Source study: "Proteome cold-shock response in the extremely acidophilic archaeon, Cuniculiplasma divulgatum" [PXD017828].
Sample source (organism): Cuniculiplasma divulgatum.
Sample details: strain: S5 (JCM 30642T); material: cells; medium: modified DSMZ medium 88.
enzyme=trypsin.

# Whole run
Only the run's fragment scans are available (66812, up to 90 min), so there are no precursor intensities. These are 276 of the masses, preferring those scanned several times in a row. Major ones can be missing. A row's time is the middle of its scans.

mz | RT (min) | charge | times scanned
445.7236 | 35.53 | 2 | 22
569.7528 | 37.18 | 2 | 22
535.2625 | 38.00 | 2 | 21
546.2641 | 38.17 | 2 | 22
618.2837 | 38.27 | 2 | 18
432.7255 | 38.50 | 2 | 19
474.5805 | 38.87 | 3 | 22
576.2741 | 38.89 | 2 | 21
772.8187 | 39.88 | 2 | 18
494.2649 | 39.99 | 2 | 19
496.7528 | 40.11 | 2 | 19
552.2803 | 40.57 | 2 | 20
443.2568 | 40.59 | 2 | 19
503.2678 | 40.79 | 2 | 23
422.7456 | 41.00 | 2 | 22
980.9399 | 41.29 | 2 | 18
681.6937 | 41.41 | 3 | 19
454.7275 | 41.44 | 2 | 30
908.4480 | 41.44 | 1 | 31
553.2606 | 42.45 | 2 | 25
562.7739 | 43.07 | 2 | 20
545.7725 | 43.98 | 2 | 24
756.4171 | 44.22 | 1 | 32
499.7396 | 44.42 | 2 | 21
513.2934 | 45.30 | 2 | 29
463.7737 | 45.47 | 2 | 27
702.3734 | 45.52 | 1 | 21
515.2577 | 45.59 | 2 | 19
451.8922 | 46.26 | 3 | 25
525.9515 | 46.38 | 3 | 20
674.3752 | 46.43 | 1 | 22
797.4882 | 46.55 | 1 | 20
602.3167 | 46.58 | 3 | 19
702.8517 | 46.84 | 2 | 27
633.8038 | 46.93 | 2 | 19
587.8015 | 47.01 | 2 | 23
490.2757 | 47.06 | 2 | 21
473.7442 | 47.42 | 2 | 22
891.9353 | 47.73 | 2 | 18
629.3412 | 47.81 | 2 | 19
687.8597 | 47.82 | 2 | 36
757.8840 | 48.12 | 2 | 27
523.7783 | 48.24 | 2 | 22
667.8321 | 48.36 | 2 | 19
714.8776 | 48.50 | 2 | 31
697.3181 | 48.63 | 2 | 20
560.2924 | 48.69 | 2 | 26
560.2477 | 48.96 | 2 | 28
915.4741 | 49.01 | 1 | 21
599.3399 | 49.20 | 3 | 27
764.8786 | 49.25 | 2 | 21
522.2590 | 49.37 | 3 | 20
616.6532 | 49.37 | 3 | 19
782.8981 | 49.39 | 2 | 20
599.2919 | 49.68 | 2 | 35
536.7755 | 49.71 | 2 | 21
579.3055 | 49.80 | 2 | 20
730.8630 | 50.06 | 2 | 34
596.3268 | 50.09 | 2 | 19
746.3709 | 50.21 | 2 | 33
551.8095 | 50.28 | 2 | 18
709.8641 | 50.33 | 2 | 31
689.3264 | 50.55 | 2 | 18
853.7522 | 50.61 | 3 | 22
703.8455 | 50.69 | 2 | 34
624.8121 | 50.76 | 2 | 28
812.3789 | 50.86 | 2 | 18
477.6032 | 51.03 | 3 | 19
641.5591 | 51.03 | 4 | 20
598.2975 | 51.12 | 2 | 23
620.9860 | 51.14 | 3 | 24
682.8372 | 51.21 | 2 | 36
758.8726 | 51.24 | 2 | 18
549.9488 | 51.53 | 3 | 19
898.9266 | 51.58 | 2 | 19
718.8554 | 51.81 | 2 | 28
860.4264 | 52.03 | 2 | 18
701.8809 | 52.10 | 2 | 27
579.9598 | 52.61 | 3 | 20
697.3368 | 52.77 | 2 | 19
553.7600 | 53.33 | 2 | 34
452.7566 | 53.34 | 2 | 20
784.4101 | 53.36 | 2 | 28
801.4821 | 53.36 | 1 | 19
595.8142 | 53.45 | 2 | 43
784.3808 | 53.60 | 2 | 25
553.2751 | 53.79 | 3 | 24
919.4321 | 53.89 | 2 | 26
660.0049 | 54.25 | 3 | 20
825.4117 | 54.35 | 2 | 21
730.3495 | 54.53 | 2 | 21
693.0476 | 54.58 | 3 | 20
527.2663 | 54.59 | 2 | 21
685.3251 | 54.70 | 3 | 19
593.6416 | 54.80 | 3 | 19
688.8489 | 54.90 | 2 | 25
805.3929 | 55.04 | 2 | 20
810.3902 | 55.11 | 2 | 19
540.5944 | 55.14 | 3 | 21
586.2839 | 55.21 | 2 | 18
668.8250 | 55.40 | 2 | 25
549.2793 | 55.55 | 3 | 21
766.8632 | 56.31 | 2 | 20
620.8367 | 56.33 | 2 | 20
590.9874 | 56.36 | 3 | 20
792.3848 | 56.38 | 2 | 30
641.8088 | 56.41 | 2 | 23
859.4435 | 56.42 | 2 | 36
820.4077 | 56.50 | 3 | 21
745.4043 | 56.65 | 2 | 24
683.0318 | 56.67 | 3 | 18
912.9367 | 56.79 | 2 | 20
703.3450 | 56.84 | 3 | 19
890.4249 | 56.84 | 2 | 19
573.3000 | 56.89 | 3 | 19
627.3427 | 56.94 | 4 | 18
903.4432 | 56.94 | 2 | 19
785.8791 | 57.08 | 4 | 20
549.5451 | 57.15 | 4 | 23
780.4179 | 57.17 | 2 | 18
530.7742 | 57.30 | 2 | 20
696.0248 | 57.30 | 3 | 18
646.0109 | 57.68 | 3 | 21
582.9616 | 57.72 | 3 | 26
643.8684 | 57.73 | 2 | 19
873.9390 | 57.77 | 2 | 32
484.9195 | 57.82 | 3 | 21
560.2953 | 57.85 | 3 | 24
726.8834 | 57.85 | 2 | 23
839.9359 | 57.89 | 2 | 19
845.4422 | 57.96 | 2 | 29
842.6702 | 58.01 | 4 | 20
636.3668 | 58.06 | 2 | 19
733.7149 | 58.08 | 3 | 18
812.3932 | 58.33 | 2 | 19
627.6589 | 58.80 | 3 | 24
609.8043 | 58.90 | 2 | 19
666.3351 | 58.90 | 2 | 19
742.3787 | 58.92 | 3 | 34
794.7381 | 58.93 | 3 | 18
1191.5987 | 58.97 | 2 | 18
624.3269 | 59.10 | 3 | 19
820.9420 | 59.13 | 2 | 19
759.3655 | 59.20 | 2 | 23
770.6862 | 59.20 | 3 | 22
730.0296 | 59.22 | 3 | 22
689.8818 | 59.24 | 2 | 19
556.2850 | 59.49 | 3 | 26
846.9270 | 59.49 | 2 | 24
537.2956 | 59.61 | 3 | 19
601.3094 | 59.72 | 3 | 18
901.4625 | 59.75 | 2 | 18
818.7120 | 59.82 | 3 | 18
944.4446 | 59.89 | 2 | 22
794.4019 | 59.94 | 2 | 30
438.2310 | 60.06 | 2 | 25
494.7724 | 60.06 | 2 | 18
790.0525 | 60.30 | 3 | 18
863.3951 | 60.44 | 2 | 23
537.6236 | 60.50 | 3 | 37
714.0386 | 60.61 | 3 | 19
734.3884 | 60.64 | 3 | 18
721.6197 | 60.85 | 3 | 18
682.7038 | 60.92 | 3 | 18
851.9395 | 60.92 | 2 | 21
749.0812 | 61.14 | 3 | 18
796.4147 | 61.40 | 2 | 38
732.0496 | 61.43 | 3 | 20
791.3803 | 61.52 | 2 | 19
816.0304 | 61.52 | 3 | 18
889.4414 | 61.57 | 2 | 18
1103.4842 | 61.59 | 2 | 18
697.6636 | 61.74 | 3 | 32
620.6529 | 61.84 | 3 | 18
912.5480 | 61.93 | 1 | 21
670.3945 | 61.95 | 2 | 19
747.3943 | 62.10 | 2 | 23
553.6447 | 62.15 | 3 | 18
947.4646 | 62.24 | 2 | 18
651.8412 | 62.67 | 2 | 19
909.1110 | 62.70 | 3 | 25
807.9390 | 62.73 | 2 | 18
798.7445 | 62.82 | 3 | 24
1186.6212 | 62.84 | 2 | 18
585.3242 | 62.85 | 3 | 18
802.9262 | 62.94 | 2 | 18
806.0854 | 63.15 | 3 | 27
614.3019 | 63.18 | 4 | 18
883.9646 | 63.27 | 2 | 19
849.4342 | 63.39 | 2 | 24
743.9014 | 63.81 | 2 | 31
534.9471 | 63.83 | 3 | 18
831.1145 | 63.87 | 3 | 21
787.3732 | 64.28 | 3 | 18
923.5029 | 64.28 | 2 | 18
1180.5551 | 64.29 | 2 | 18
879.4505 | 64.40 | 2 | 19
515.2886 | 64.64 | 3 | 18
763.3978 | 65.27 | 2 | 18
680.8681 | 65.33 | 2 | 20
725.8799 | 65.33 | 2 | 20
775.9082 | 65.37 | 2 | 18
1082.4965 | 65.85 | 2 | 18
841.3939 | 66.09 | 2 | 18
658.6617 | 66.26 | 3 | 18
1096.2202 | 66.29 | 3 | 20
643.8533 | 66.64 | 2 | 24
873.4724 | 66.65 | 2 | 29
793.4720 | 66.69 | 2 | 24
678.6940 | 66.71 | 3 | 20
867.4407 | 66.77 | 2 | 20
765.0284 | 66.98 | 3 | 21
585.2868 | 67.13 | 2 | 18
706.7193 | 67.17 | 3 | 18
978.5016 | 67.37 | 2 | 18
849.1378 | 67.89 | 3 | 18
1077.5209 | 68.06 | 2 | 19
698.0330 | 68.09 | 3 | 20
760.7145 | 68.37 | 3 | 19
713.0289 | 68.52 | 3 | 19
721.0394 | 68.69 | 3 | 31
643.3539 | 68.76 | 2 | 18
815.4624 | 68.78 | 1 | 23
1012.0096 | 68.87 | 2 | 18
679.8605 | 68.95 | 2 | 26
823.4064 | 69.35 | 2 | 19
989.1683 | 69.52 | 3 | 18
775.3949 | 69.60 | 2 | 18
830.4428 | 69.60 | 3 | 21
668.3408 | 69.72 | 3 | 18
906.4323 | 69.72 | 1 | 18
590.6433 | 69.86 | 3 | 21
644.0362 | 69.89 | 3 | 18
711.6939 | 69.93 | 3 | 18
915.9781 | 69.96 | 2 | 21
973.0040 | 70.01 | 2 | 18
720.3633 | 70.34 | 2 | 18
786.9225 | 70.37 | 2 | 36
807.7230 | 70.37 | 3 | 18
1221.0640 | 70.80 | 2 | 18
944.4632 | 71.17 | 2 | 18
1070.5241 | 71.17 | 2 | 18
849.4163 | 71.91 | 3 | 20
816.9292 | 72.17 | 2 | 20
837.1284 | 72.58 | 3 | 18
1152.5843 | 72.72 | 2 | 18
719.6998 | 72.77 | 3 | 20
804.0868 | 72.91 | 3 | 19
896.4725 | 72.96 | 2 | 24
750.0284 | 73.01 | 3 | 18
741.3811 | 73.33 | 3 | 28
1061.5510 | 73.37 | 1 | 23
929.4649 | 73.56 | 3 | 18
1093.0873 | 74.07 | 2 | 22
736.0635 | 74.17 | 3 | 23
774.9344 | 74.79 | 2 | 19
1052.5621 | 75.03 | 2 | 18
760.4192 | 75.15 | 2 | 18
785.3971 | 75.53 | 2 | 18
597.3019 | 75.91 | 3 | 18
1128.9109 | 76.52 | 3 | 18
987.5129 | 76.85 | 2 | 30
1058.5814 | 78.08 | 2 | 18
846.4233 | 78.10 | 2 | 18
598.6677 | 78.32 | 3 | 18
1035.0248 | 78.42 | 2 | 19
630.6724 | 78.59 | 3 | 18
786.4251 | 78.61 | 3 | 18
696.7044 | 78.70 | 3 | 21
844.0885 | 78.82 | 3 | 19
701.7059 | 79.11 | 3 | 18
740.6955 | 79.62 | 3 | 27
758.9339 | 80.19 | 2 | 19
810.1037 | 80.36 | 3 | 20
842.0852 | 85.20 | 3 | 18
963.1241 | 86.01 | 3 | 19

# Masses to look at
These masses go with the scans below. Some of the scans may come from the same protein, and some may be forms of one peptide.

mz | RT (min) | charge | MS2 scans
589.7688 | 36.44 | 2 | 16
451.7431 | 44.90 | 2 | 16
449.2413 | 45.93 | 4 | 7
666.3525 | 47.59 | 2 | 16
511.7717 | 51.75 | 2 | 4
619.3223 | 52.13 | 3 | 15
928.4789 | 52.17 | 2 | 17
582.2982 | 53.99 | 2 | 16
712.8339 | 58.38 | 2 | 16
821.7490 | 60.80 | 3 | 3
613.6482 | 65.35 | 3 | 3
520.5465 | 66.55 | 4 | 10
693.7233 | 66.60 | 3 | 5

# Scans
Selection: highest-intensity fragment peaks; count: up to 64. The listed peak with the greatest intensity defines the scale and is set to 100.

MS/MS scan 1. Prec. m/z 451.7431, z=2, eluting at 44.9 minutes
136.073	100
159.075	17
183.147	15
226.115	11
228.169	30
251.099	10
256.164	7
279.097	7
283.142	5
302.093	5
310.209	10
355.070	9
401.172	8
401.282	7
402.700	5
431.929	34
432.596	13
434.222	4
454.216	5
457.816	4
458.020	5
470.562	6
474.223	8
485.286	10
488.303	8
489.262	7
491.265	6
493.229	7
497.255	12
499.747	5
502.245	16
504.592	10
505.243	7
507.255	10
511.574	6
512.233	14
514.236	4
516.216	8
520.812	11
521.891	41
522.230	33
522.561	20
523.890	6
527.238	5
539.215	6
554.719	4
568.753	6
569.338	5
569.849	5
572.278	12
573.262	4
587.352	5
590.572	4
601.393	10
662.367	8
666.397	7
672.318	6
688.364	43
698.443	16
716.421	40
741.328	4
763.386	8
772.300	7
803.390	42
Interpreted peaks: 159.075: a2, 228.169: y2-H2O, 302.093: b3, 488.303: y4, 601.393: y5, 716.421: y6
Peptide candidates:
#1 DADIEIVK 90%
From: Isoleucine--tRNA ligase (ileS, A0A1N5V1Q6)

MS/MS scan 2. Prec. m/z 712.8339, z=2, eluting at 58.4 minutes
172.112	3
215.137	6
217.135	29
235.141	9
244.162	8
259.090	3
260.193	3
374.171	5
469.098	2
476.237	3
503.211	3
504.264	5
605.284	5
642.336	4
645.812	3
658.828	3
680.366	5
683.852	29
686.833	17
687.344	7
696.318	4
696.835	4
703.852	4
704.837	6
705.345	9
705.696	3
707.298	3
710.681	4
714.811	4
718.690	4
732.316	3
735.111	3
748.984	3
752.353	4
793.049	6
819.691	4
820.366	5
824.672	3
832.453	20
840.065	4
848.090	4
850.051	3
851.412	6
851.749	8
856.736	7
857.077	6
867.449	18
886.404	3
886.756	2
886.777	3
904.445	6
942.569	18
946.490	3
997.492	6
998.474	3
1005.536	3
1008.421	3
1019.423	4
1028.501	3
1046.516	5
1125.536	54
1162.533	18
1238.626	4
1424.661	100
Interpreted peaks: 374.171: b3-H2O, 476.237: y4, 503.211: b4-H2O, 605.284: y5, 904.445: y7, 1162.533: y9, 1424.661: precursor
Peptide candidates:
#1 YVEEWLEVDDK 90%
From: Isoleucine--tRNA ligase (ileS, A0A1N5V1Q6)

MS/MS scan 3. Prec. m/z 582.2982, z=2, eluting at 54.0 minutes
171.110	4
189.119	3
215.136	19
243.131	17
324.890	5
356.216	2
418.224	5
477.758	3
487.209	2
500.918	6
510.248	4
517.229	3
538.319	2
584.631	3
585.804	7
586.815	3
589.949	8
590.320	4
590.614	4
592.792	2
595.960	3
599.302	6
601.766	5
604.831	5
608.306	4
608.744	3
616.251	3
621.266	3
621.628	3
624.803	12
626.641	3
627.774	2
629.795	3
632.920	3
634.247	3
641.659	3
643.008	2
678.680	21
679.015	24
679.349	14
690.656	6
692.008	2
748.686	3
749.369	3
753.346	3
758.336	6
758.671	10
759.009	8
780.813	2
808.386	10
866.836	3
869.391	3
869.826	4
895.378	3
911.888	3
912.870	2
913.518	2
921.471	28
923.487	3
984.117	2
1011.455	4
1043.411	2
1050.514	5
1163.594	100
Interpreted peaks: 215.136: a2, 243.131: b2, 356.216: b3, 418.224: y4, 599.302: b5, 679.349: y6, 808.386: y7, 921.471: y8, 1050.514: y9, 1163.594: precursor
Peptide candidates:
#1 LEIENFGVDK 99%
From: Isoleucine--tRNA ligase (ileS, A0A1N5V1Q6)

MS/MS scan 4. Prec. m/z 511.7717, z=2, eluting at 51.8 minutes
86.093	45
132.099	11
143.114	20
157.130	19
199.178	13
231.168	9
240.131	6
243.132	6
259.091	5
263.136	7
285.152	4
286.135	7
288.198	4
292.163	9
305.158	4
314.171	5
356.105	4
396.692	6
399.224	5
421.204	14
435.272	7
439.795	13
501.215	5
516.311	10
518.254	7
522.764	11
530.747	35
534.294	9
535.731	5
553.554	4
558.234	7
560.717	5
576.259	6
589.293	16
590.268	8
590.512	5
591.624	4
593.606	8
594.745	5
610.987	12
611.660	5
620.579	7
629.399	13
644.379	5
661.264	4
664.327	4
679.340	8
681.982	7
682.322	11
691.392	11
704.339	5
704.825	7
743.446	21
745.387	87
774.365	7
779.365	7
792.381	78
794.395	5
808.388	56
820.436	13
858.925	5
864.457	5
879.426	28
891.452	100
Interpreted peaks: 86.093: immonium L/I, 231.168: y2, 292.163: b2, 396.692: b6^2, 421.204: b3, 501.215: internal EIEE, 534.294: b4, 774.365: b6-H2O, 792.381: b6, 891.452: b7
Peptide candidates:
#1 YKEIEEVI 95%
From: Prefoldin subunit beta (pfdB, A0A1N5UQ58)

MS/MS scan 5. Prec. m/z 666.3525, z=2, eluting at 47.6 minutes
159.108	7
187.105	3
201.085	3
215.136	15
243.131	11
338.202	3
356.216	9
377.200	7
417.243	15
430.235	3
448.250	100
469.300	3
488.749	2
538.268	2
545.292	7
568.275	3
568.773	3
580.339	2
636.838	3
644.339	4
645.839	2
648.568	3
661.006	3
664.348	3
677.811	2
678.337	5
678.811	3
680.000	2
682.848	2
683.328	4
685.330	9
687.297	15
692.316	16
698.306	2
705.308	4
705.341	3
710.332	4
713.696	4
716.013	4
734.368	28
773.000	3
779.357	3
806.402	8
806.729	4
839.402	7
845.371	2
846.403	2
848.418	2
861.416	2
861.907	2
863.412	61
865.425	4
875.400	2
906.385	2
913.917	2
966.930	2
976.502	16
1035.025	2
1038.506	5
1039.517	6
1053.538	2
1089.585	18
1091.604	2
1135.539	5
Interpreted peaks: 187.105: internal SV, 215.136: a2, 243.131: b2, 338.202: b3-H2O, 356.216: b3, 377.200: y3, 469.300: b4, 488.749: y9^2, 545.292: y10^2, 580.339: b5-H2O, 734.368: y7, 839.402: b8-NH3, 863.412: y8, 976.502: y9, 1039.517: b10-NH3, 1089.585: y10
Peptide candidates:
#1 EILIEGNSVTEK 90%
From: Isoleucine--tRNA ligase (ileS, A0A1N5V1Q6)

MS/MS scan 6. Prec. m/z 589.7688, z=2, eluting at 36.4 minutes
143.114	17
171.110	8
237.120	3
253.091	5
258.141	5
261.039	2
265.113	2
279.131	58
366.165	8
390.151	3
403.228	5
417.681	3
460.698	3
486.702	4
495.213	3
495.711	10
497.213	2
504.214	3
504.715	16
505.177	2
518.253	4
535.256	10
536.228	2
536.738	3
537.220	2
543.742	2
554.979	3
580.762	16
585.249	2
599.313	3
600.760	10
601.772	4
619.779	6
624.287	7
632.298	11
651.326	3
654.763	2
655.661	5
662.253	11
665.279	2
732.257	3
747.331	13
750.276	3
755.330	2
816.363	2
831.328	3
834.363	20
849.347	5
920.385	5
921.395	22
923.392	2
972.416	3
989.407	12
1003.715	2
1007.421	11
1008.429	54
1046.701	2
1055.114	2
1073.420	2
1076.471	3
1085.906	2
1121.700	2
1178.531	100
Interpreted peaks: 171.110: b2, 258.141: b3, 403.228: y3, 417.681: y7^2, 495.711: y9-H2O^2, 504.715: y9^2, 518.253: y4, 580.762: precursor-H2O^2, 632.298: y5, 747.331: y6, 816.363: y7-H2O, 834.363: y7, 921.395: y8, 1008.429: y9, 1178.531: precursor
Peptide candidates:
#1 GLSSSDNDLDR 99%
From: Isoleucine--tRNA ligase (ileS, A0A1N5V1Q6)

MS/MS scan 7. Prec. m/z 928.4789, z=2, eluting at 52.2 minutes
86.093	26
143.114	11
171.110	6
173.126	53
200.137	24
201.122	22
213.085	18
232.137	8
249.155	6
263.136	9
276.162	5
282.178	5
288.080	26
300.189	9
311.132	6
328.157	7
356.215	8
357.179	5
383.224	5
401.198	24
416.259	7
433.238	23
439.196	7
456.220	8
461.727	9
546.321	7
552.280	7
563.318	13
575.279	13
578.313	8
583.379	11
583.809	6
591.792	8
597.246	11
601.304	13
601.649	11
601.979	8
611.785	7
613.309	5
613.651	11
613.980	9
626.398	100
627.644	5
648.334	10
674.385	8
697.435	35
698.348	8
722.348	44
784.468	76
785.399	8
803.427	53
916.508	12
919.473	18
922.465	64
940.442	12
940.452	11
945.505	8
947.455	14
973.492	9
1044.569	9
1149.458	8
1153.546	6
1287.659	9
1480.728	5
Interpreted peaks: 311.132: b3-NH3, 328.157: b3, 433.238: y4, 439.196: b4-NH3, 456.220: b4, 546.321: y5, 552.280: b5-NH3, 674.385: y6, 698.348: b6, 803.427: y7, 916.508: y8, 919.473: precursor-H2O^2, 940.452: b8, 1044.569: y9, 1287.659: y11, 1480.728: b13
Peptide candidates:
#1 QAQQIENQIEQIGTQK 99%
From: Prefoldin subunit beta (pfdB, A0A1N5UQ58)

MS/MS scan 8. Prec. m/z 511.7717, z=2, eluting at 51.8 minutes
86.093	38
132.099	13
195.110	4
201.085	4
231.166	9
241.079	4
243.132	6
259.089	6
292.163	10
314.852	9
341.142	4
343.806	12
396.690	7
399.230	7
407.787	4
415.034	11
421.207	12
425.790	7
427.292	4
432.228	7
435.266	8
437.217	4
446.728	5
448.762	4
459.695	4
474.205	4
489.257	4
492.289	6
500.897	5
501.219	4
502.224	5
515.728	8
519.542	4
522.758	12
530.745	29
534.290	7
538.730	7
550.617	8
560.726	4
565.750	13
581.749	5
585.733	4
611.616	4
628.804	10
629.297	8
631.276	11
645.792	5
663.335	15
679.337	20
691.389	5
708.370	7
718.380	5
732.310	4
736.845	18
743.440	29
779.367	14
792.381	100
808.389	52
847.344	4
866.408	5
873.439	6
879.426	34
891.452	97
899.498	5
The same precursor as scan 4 and at about the same time. Recurring here: that scan's b2, b3, b4, b6, b6^2, b7 and y2.
Interpreted peaks: 132.099: y1, 231.166: y2, 292.163: b2, 396.690: b6^2, 421.207: b3, 437.217: b7-H2O^2, 489.257: y4, 501.219: internal EIEE, 534.290: b4, 663.335: b5, 792.381: b6, 873.439: b7-H2O, 891.452: b7
Peptide candidates:
#1 YKEIEEVI 98%
From: Prefoldin subunit beta (pfdB, A0A1N5UQ58)

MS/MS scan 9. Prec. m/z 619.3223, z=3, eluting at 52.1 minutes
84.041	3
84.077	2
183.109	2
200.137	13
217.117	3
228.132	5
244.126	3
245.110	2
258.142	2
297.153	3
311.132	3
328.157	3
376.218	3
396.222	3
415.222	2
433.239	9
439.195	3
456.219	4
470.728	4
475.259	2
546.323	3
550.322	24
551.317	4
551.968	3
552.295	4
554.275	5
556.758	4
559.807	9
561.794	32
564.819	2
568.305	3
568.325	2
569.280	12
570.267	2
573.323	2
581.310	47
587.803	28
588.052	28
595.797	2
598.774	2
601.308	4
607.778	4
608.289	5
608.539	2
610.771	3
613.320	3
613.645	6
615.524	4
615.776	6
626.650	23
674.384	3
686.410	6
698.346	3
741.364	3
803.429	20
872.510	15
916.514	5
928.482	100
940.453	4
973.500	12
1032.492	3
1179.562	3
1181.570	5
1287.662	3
Same neutral mass as scan 7, at another charge and at about the same time. Recurring here: scan 7's b6, b8, y4, y5, y6, y7, y8 and y11.
Interpreted peaks: 258.142: y2-NH3, 311.132: b3-NH3, 328.157: b3, 376.218: y3, 415.222: y4-H2O, 433.239: y4, 439.195: b4-NH3, 456.219: b4, 546.323: y5, 613.320: precursor-H2O^3, 613.645: precursor-NH3^3, 674.384: y6, 698.346: b6, 803.429: y7, 916.514: y8, 928.482: precursor^2, 940.453: b8, 1287.662: y11
Peptide candidates:
#1 QAQQIENQIEQIGTQK 90%
From: Prefoldin subunit beta (pfdB, A0A1N5UQ58)

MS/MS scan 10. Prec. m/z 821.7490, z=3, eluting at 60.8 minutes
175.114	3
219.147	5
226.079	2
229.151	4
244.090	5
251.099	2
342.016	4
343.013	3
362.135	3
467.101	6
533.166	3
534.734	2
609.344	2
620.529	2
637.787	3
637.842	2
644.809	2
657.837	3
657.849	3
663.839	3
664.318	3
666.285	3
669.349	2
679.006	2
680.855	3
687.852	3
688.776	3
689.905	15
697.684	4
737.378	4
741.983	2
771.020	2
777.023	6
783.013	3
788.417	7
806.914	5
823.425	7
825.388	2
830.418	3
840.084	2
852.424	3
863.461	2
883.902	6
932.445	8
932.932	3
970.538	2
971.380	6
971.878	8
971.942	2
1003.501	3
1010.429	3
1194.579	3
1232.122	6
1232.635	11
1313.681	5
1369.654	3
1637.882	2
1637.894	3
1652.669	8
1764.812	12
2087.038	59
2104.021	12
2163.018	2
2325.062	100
Interpreted peaks: 251.099: a2, 362.135: b3-H2O, 970.538: y9-NH3, 1232.122: precursor^2, 1637.882: y16
Peptide candidates:
#1 DYTFLEGPPTANGIPHVGHALTR 60%
From: Isoleucine--tRNA ligase (ileS, A0A1N5V1Q6), if the peptide is right

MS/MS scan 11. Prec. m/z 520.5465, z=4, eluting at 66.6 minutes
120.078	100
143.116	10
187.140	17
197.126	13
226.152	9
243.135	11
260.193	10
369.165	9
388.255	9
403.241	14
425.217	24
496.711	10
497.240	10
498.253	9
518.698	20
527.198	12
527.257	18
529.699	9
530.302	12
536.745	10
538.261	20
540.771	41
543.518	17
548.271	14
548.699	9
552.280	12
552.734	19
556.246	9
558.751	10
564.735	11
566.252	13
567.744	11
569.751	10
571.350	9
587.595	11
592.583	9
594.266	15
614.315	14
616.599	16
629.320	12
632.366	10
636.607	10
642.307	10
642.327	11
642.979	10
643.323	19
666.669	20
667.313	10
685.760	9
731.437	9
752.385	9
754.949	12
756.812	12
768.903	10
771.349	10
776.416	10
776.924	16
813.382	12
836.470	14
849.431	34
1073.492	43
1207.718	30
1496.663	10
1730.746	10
Interpreted peaks: 403.241: y10^3, 571.350: y5, 754.949: y13^2, 836.470: y14^2, 1207.718: y10
Peptide candidates:
#1 LFFYTTVPWKPKPLVDK 90%
From: Isoleucine--tRNA ligase (ileS, A0A1N5V1Q6)

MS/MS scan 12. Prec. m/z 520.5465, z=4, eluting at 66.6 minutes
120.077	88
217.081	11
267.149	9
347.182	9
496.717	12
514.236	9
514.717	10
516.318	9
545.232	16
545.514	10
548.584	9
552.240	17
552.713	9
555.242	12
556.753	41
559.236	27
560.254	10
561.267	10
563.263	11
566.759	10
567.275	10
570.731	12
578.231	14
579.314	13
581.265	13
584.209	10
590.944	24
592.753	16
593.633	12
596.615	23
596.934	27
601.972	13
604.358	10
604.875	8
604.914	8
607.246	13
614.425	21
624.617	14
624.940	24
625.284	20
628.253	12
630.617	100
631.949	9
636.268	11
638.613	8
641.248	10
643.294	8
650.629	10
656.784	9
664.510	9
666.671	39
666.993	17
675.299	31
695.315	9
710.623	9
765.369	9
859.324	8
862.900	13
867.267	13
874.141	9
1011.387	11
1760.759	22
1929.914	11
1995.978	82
Interpreted peaks: 604.358: y10^2
Peptide candidates:
#1 LFFYTTVPWKPKPLVDK 60%
From: Isoleucine--tRNA ligase (ileS, A0A1N5V1Q6), if the peptide is right

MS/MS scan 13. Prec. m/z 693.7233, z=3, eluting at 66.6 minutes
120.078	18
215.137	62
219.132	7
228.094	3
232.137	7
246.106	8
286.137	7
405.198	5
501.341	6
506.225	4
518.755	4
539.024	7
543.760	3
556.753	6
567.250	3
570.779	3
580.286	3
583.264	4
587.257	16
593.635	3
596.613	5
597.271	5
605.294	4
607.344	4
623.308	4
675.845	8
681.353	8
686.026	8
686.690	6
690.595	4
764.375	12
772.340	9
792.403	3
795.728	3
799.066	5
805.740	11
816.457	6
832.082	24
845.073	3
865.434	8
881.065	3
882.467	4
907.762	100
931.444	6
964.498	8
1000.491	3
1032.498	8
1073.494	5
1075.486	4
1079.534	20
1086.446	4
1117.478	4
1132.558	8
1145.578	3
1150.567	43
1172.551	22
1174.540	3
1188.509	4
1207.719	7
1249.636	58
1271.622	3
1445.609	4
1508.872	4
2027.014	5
Interpreted peaks: 120.078: immonium F, 1207.719: y10, 1508.872: y13
Peptide candidates:
#1 LFFYTTVPWKPKPLVDK 60%
From: Isoleucine--tRNA ligase (ileS, A0A1N5V1Q6), if the peptide is right

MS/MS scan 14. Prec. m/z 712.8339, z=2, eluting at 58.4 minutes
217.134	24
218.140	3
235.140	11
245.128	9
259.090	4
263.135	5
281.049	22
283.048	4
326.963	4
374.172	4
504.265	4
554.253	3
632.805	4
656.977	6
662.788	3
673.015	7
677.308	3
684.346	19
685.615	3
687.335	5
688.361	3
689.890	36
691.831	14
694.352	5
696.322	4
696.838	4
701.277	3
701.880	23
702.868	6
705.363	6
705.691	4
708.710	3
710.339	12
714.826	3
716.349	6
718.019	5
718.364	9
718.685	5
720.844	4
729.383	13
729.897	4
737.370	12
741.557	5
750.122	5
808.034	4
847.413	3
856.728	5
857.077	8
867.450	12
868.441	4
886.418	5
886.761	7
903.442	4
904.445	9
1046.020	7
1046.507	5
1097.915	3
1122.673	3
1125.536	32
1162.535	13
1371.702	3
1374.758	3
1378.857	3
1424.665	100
Interpreted peaks: 235.140: a2, 245.128: b2-H2O, 263.135: b2, 374.172: b3-H2O, 718.364: y6, 886.418: y7-H2O, 904.445: y7, 1162.535: y9, 1424.665: precursor
Peptide candidates:
#1 YVEEWLEVDDK 90%
From: Isoleucine--tRNA ligase (ileS, A0A1N5V1Q6)

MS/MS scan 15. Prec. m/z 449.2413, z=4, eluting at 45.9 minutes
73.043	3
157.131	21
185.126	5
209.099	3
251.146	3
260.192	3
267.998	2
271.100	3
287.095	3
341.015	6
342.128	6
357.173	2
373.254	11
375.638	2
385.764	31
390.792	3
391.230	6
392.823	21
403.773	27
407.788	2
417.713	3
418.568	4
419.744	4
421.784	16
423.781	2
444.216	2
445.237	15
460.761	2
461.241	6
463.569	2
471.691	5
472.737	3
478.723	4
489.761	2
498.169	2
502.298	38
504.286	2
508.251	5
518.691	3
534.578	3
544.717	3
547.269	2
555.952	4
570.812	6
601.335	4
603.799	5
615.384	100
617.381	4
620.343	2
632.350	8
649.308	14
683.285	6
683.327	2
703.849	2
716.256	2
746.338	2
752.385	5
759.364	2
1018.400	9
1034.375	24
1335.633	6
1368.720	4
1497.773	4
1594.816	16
Interpreted peaks: 260.192: y2, 418.568: y10^3, 555.952: y14^3, 570.812: y9^2, 759.364: b13-NH3^2, 1368.720: y11, 1497.773: y12, 1594.816: y13
Peptide candidates:
#1 KAPEDLHRPFVDEIK 90%
From: Isoleucine--tRNA ligase (ileS, A0A1N5V1Q6)

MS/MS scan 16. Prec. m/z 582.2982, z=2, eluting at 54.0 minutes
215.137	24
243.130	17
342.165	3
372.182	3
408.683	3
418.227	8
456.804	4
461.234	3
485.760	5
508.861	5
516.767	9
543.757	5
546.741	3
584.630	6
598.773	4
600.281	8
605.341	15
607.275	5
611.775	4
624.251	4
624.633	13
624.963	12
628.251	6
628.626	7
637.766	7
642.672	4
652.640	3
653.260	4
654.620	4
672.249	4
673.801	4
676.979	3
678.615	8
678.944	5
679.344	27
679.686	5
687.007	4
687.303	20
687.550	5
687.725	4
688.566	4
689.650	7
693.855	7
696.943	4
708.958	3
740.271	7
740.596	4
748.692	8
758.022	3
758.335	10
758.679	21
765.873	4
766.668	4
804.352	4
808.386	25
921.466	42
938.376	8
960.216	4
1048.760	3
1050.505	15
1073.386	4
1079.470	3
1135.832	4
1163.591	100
Same precursor as scan 3 and at about the same time. Shared peaks include that scan's b2, y4, y6, y7, y8 and y9.
Interpreted peaks: 215.137: a2, 243.130: b2, 418.227: y4, 461.234: y8^2, 679.344: y6, 808.386: y7, 921.466: y8, 1050.505: y9, 1163.591: precursor
Peptide candidates:
#1 LEIENFGVDK 99%
From: Isoleucine--tRNA ligase (ileS, A0A1N5V1Q6)

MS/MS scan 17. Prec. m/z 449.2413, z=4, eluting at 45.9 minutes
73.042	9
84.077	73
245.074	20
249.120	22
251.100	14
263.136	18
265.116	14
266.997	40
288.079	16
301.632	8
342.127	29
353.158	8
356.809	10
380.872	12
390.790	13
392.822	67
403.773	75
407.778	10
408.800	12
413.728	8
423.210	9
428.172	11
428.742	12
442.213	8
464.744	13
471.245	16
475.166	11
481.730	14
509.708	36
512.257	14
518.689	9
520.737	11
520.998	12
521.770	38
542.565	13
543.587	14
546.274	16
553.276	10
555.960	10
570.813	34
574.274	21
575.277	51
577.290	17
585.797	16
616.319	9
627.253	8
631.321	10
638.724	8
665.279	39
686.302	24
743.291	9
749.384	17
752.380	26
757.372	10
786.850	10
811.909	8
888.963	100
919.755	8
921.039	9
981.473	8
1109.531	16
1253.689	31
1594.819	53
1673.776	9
Same precursor as scan 15 and at about the same time. Recurring here: scan 15's y9^2, y13 and y14^3.
Interpreted peaks: 380.872: y9^3, 512.257: b13^3, 555.960: y14^3, 570.813: y9^2, 749.384: y12^2, 1253.689: y10, 1594.819: y13
Peptide candidates:
#1 KAPEDLHRPFVDEIK 90%
From: Isoleucine--tRNA ligase (ileS, A0A1N5V1Q6)

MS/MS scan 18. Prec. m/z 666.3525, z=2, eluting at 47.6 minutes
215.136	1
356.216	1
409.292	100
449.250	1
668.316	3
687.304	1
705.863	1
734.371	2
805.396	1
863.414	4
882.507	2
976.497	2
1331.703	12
The same precursor as scan 5 and at about the same time. Recurring here: that scan's b3, y7, y8 and y9.
Interpreted peaks: 215.136: a2, 356.216: b3, 734.371: y7, 863.414: y8, 976.497: y9, 1331.703: precursor
Peptide candidates:
#1 EILIEGNSVTEK 90%
From: Isoleucine--tRNA ligase (ileS, A0A1N5V1Q6)

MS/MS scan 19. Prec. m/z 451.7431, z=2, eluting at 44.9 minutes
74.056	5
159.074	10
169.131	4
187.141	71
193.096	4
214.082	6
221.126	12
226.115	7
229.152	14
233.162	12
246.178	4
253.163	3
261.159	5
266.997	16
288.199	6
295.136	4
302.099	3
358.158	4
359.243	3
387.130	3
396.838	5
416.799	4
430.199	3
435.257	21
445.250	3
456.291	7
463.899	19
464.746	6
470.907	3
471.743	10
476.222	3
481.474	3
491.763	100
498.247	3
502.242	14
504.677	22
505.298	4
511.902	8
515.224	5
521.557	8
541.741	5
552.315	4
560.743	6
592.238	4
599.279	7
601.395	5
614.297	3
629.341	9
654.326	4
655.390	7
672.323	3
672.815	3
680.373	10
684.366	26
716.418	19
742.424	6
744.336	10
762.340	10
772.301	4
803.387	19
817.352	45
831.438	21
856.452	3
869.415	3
The same precursor as scan 1 and at about the same time. The peaks in common include scan 1's b3, y5 and y6.
Interpreted peaks: 159.074: a2, 229.152: y2-NH3, 246.178: y2, 302.099: b3, 601.395: y5, 716.418: y6
Peptide candidates:
#1 DADIEIVK 90%
From: Isoleucine--tRNA ligase (ileS, A0A1N5V1Q6)

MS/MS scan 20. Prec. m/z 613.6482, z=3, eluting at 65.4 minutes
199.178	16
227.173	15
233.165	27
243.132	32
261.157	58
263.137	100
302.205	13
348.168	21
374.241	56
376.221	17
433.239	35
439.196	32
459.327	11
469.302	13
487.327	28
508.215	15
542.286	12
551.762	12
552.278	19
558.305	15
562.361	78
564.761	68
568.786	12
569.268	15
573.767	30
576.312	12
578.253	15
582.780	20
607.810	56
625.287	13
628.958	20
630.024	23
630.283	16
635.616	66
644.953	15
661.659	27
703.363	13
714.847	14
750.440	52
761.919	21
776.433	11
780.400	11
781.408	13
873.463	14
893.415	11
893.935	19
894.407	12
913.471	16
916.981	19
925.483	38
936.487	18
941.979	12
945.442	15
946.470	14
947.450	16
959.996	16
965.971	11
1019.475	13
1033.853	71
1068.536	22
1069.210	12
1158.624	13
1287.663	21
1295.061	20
Compared with scan 7, this peptide measures about 17.02 Da lighter. The peaks in common include scan 7's y4 and y11. Moved by the same mass: scan 7's b4 to 439.196.
Interpreted peaks: 376.221: y3, 433.239: y4, 439.196: b4, 552.278: b5, 1019.475: b9-NH3, 1158.624: y10, 1287.663: y11
Peptide candidates:
#1 [Gln->pyro-Glu]-QAQQIENQIEQIGTQK 90%
From: Prefoldin subunit beta (pfdB, A0A1N5UQ58)

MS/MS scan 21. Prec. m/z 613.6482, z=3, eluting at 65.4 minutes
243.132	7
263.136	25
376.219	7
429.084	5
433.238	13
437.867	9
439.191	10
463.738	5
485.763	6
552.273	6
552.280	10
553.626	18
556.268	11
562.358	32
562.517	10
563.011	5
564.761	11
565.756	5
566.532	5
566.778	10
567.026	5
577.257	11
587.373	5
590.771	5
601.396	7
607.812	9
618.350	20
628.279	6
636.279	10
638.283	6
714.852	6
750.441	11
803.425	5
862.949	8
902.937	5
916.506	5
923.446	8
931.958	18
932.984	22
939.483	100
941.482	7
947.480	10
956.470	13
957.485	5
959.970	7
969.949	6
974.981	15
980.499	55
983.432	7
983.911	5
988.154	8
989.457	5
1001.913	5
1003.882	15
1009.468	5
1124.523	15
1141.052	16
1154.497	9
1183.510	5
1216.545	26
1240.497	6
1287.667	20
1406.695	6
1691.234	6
Same precursor as scan 20 and at about the same time. Shared peaks include scan 20's b4, b5, y3, y4 and y11.
Interpreted peaks: 376.219: y3, 433.238: y4, 439.191: b4, 552.280: b5, 803.425: y7, 916.506: y8, 1287.667: y11, 1406.695: b12
Peptide candidates:
#1 [Gln->pyro-Glu]-QAQQIENQIEQIGTQK 90%
From: Prefoldin subunit beta (pfdB, A0A1N5UQ58)

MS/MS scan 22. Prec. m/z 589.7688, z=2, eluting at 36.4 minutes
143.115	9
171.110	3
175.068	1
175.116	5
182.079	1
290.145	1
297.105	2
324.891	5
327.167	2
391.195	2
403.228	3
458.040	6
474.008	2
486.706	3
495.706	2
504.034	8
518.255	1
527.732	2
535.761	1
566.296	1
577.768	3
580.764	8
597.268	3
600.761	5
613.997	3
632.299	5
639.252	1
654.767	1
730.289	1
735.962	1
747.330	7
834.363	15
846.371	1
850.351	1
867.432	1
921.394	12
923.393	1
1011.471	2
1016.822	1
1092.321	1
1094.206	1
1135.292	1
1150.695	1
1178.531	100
The same precursor as scan 6 and at about the same time. Recurring here: scan 6's b2, y3, y4, y5, y6, y7 and y8.
Interpreted peaks: 171.110: b2, 175.116: y1, 290.145: y2, 327.167: b4-H2O, 403.228: y3, 495.706: y9-H2O^2, 518.255: y4, 580.764: precursor-H2O^2, 632.299: y5, 730.289: y6-NH3, 747.330: y6, 834.363: y7, 921.394: y8, 1178.531: precursor
Peptide candidates:
#1 GLSSSDNDLDR 99%
From: Isoleucine--tRNA ligase (ileS, A0A1N5V1Q6)

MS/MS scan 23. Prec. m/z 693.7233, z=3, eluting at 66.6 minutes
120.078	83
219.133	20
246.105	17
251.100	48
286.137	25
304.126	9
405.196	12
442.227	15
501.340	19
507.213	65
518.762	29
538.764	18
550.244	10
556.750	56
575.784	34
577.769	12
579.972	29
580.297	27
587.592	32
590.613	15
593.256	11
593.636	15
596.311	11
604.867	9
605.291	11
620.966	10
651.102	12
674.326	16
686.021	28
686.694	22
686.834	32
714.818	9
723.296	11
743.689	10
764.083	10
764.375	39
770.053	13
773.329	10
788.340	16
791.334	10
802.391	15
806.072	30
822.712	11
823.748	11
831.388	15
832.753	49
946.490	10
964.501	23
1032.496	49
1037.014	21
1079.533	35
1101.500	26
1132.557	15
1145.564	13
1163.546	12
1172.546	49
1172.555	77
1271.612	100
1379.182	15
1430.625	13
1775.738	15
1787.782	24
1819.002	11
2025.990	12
Interpreted peaks: 1819.002: y15
Peptide candidates:
#1 LFFYTTVPWKPKPLVDK 60%
From: Isoleucine--tRNA ligase (ileS, A0A1N5V1Q6), if the peptide is right

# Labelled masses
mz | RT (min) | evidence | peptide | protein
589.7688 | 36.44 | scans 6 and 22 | GLSSSDNDLDR | ileS
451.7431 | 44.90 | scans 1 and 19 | DADIEIVK | ileS
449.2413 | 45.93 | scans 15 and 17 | KAPEDLHRPFVDEIK | ileS
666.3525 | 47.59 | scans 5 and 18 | EILIEGNSVTEK | ileS
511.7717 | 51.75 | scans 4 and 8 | YKEIEEVI | pfdB
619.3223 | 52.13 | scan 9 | QAQQIENQIEQIGTQK | pfdB
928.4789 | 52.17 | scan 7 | QAQQIENQIEQIGTQK | pfdB
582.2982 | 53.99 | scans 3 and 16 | LEIENFGVDK | ileS
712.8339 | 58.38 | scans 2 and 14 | YVEEWLEVDDK | ileS
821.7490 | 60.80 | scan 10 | DYTFLEGPPTANGIPHVGHALTR (uncertain) | ileS, if the peptide is right
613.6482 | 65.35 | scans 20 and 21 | [Gln->pyro-Glu]-QAQQIENQIEQIGTQK | pfdB
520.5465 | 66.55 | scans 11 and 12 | LFFYTTVPWKPKPLVDK | ileS
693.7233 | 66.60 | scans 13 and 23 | LFFYTTVPWKPKPLVDK (uncertain) | ileS, if the peptide is right

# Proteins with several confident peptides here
- Scans 1, 2, 3, 5, 6, 11, 14, 15, 16, 17, 18, 19 and 22: 7 peptides of Isoleucine--tRNA ligase (ileS, A0A1N5V1Q6). These scans cover residues 108-117, 129-139, 361-368, 482-496, 612-628, 661-671 and 816-827 of its 1026 residues. Scans 10, 12, 13 and 23 may belong here too.
- Scans 4, 7, 8, 9, 20 and 21: 2 peptides of Prefoldin subunit beta (pfdB, A0A1N5UQ58). These scans cover residues 15-30 and 102-109 of its 119 residues.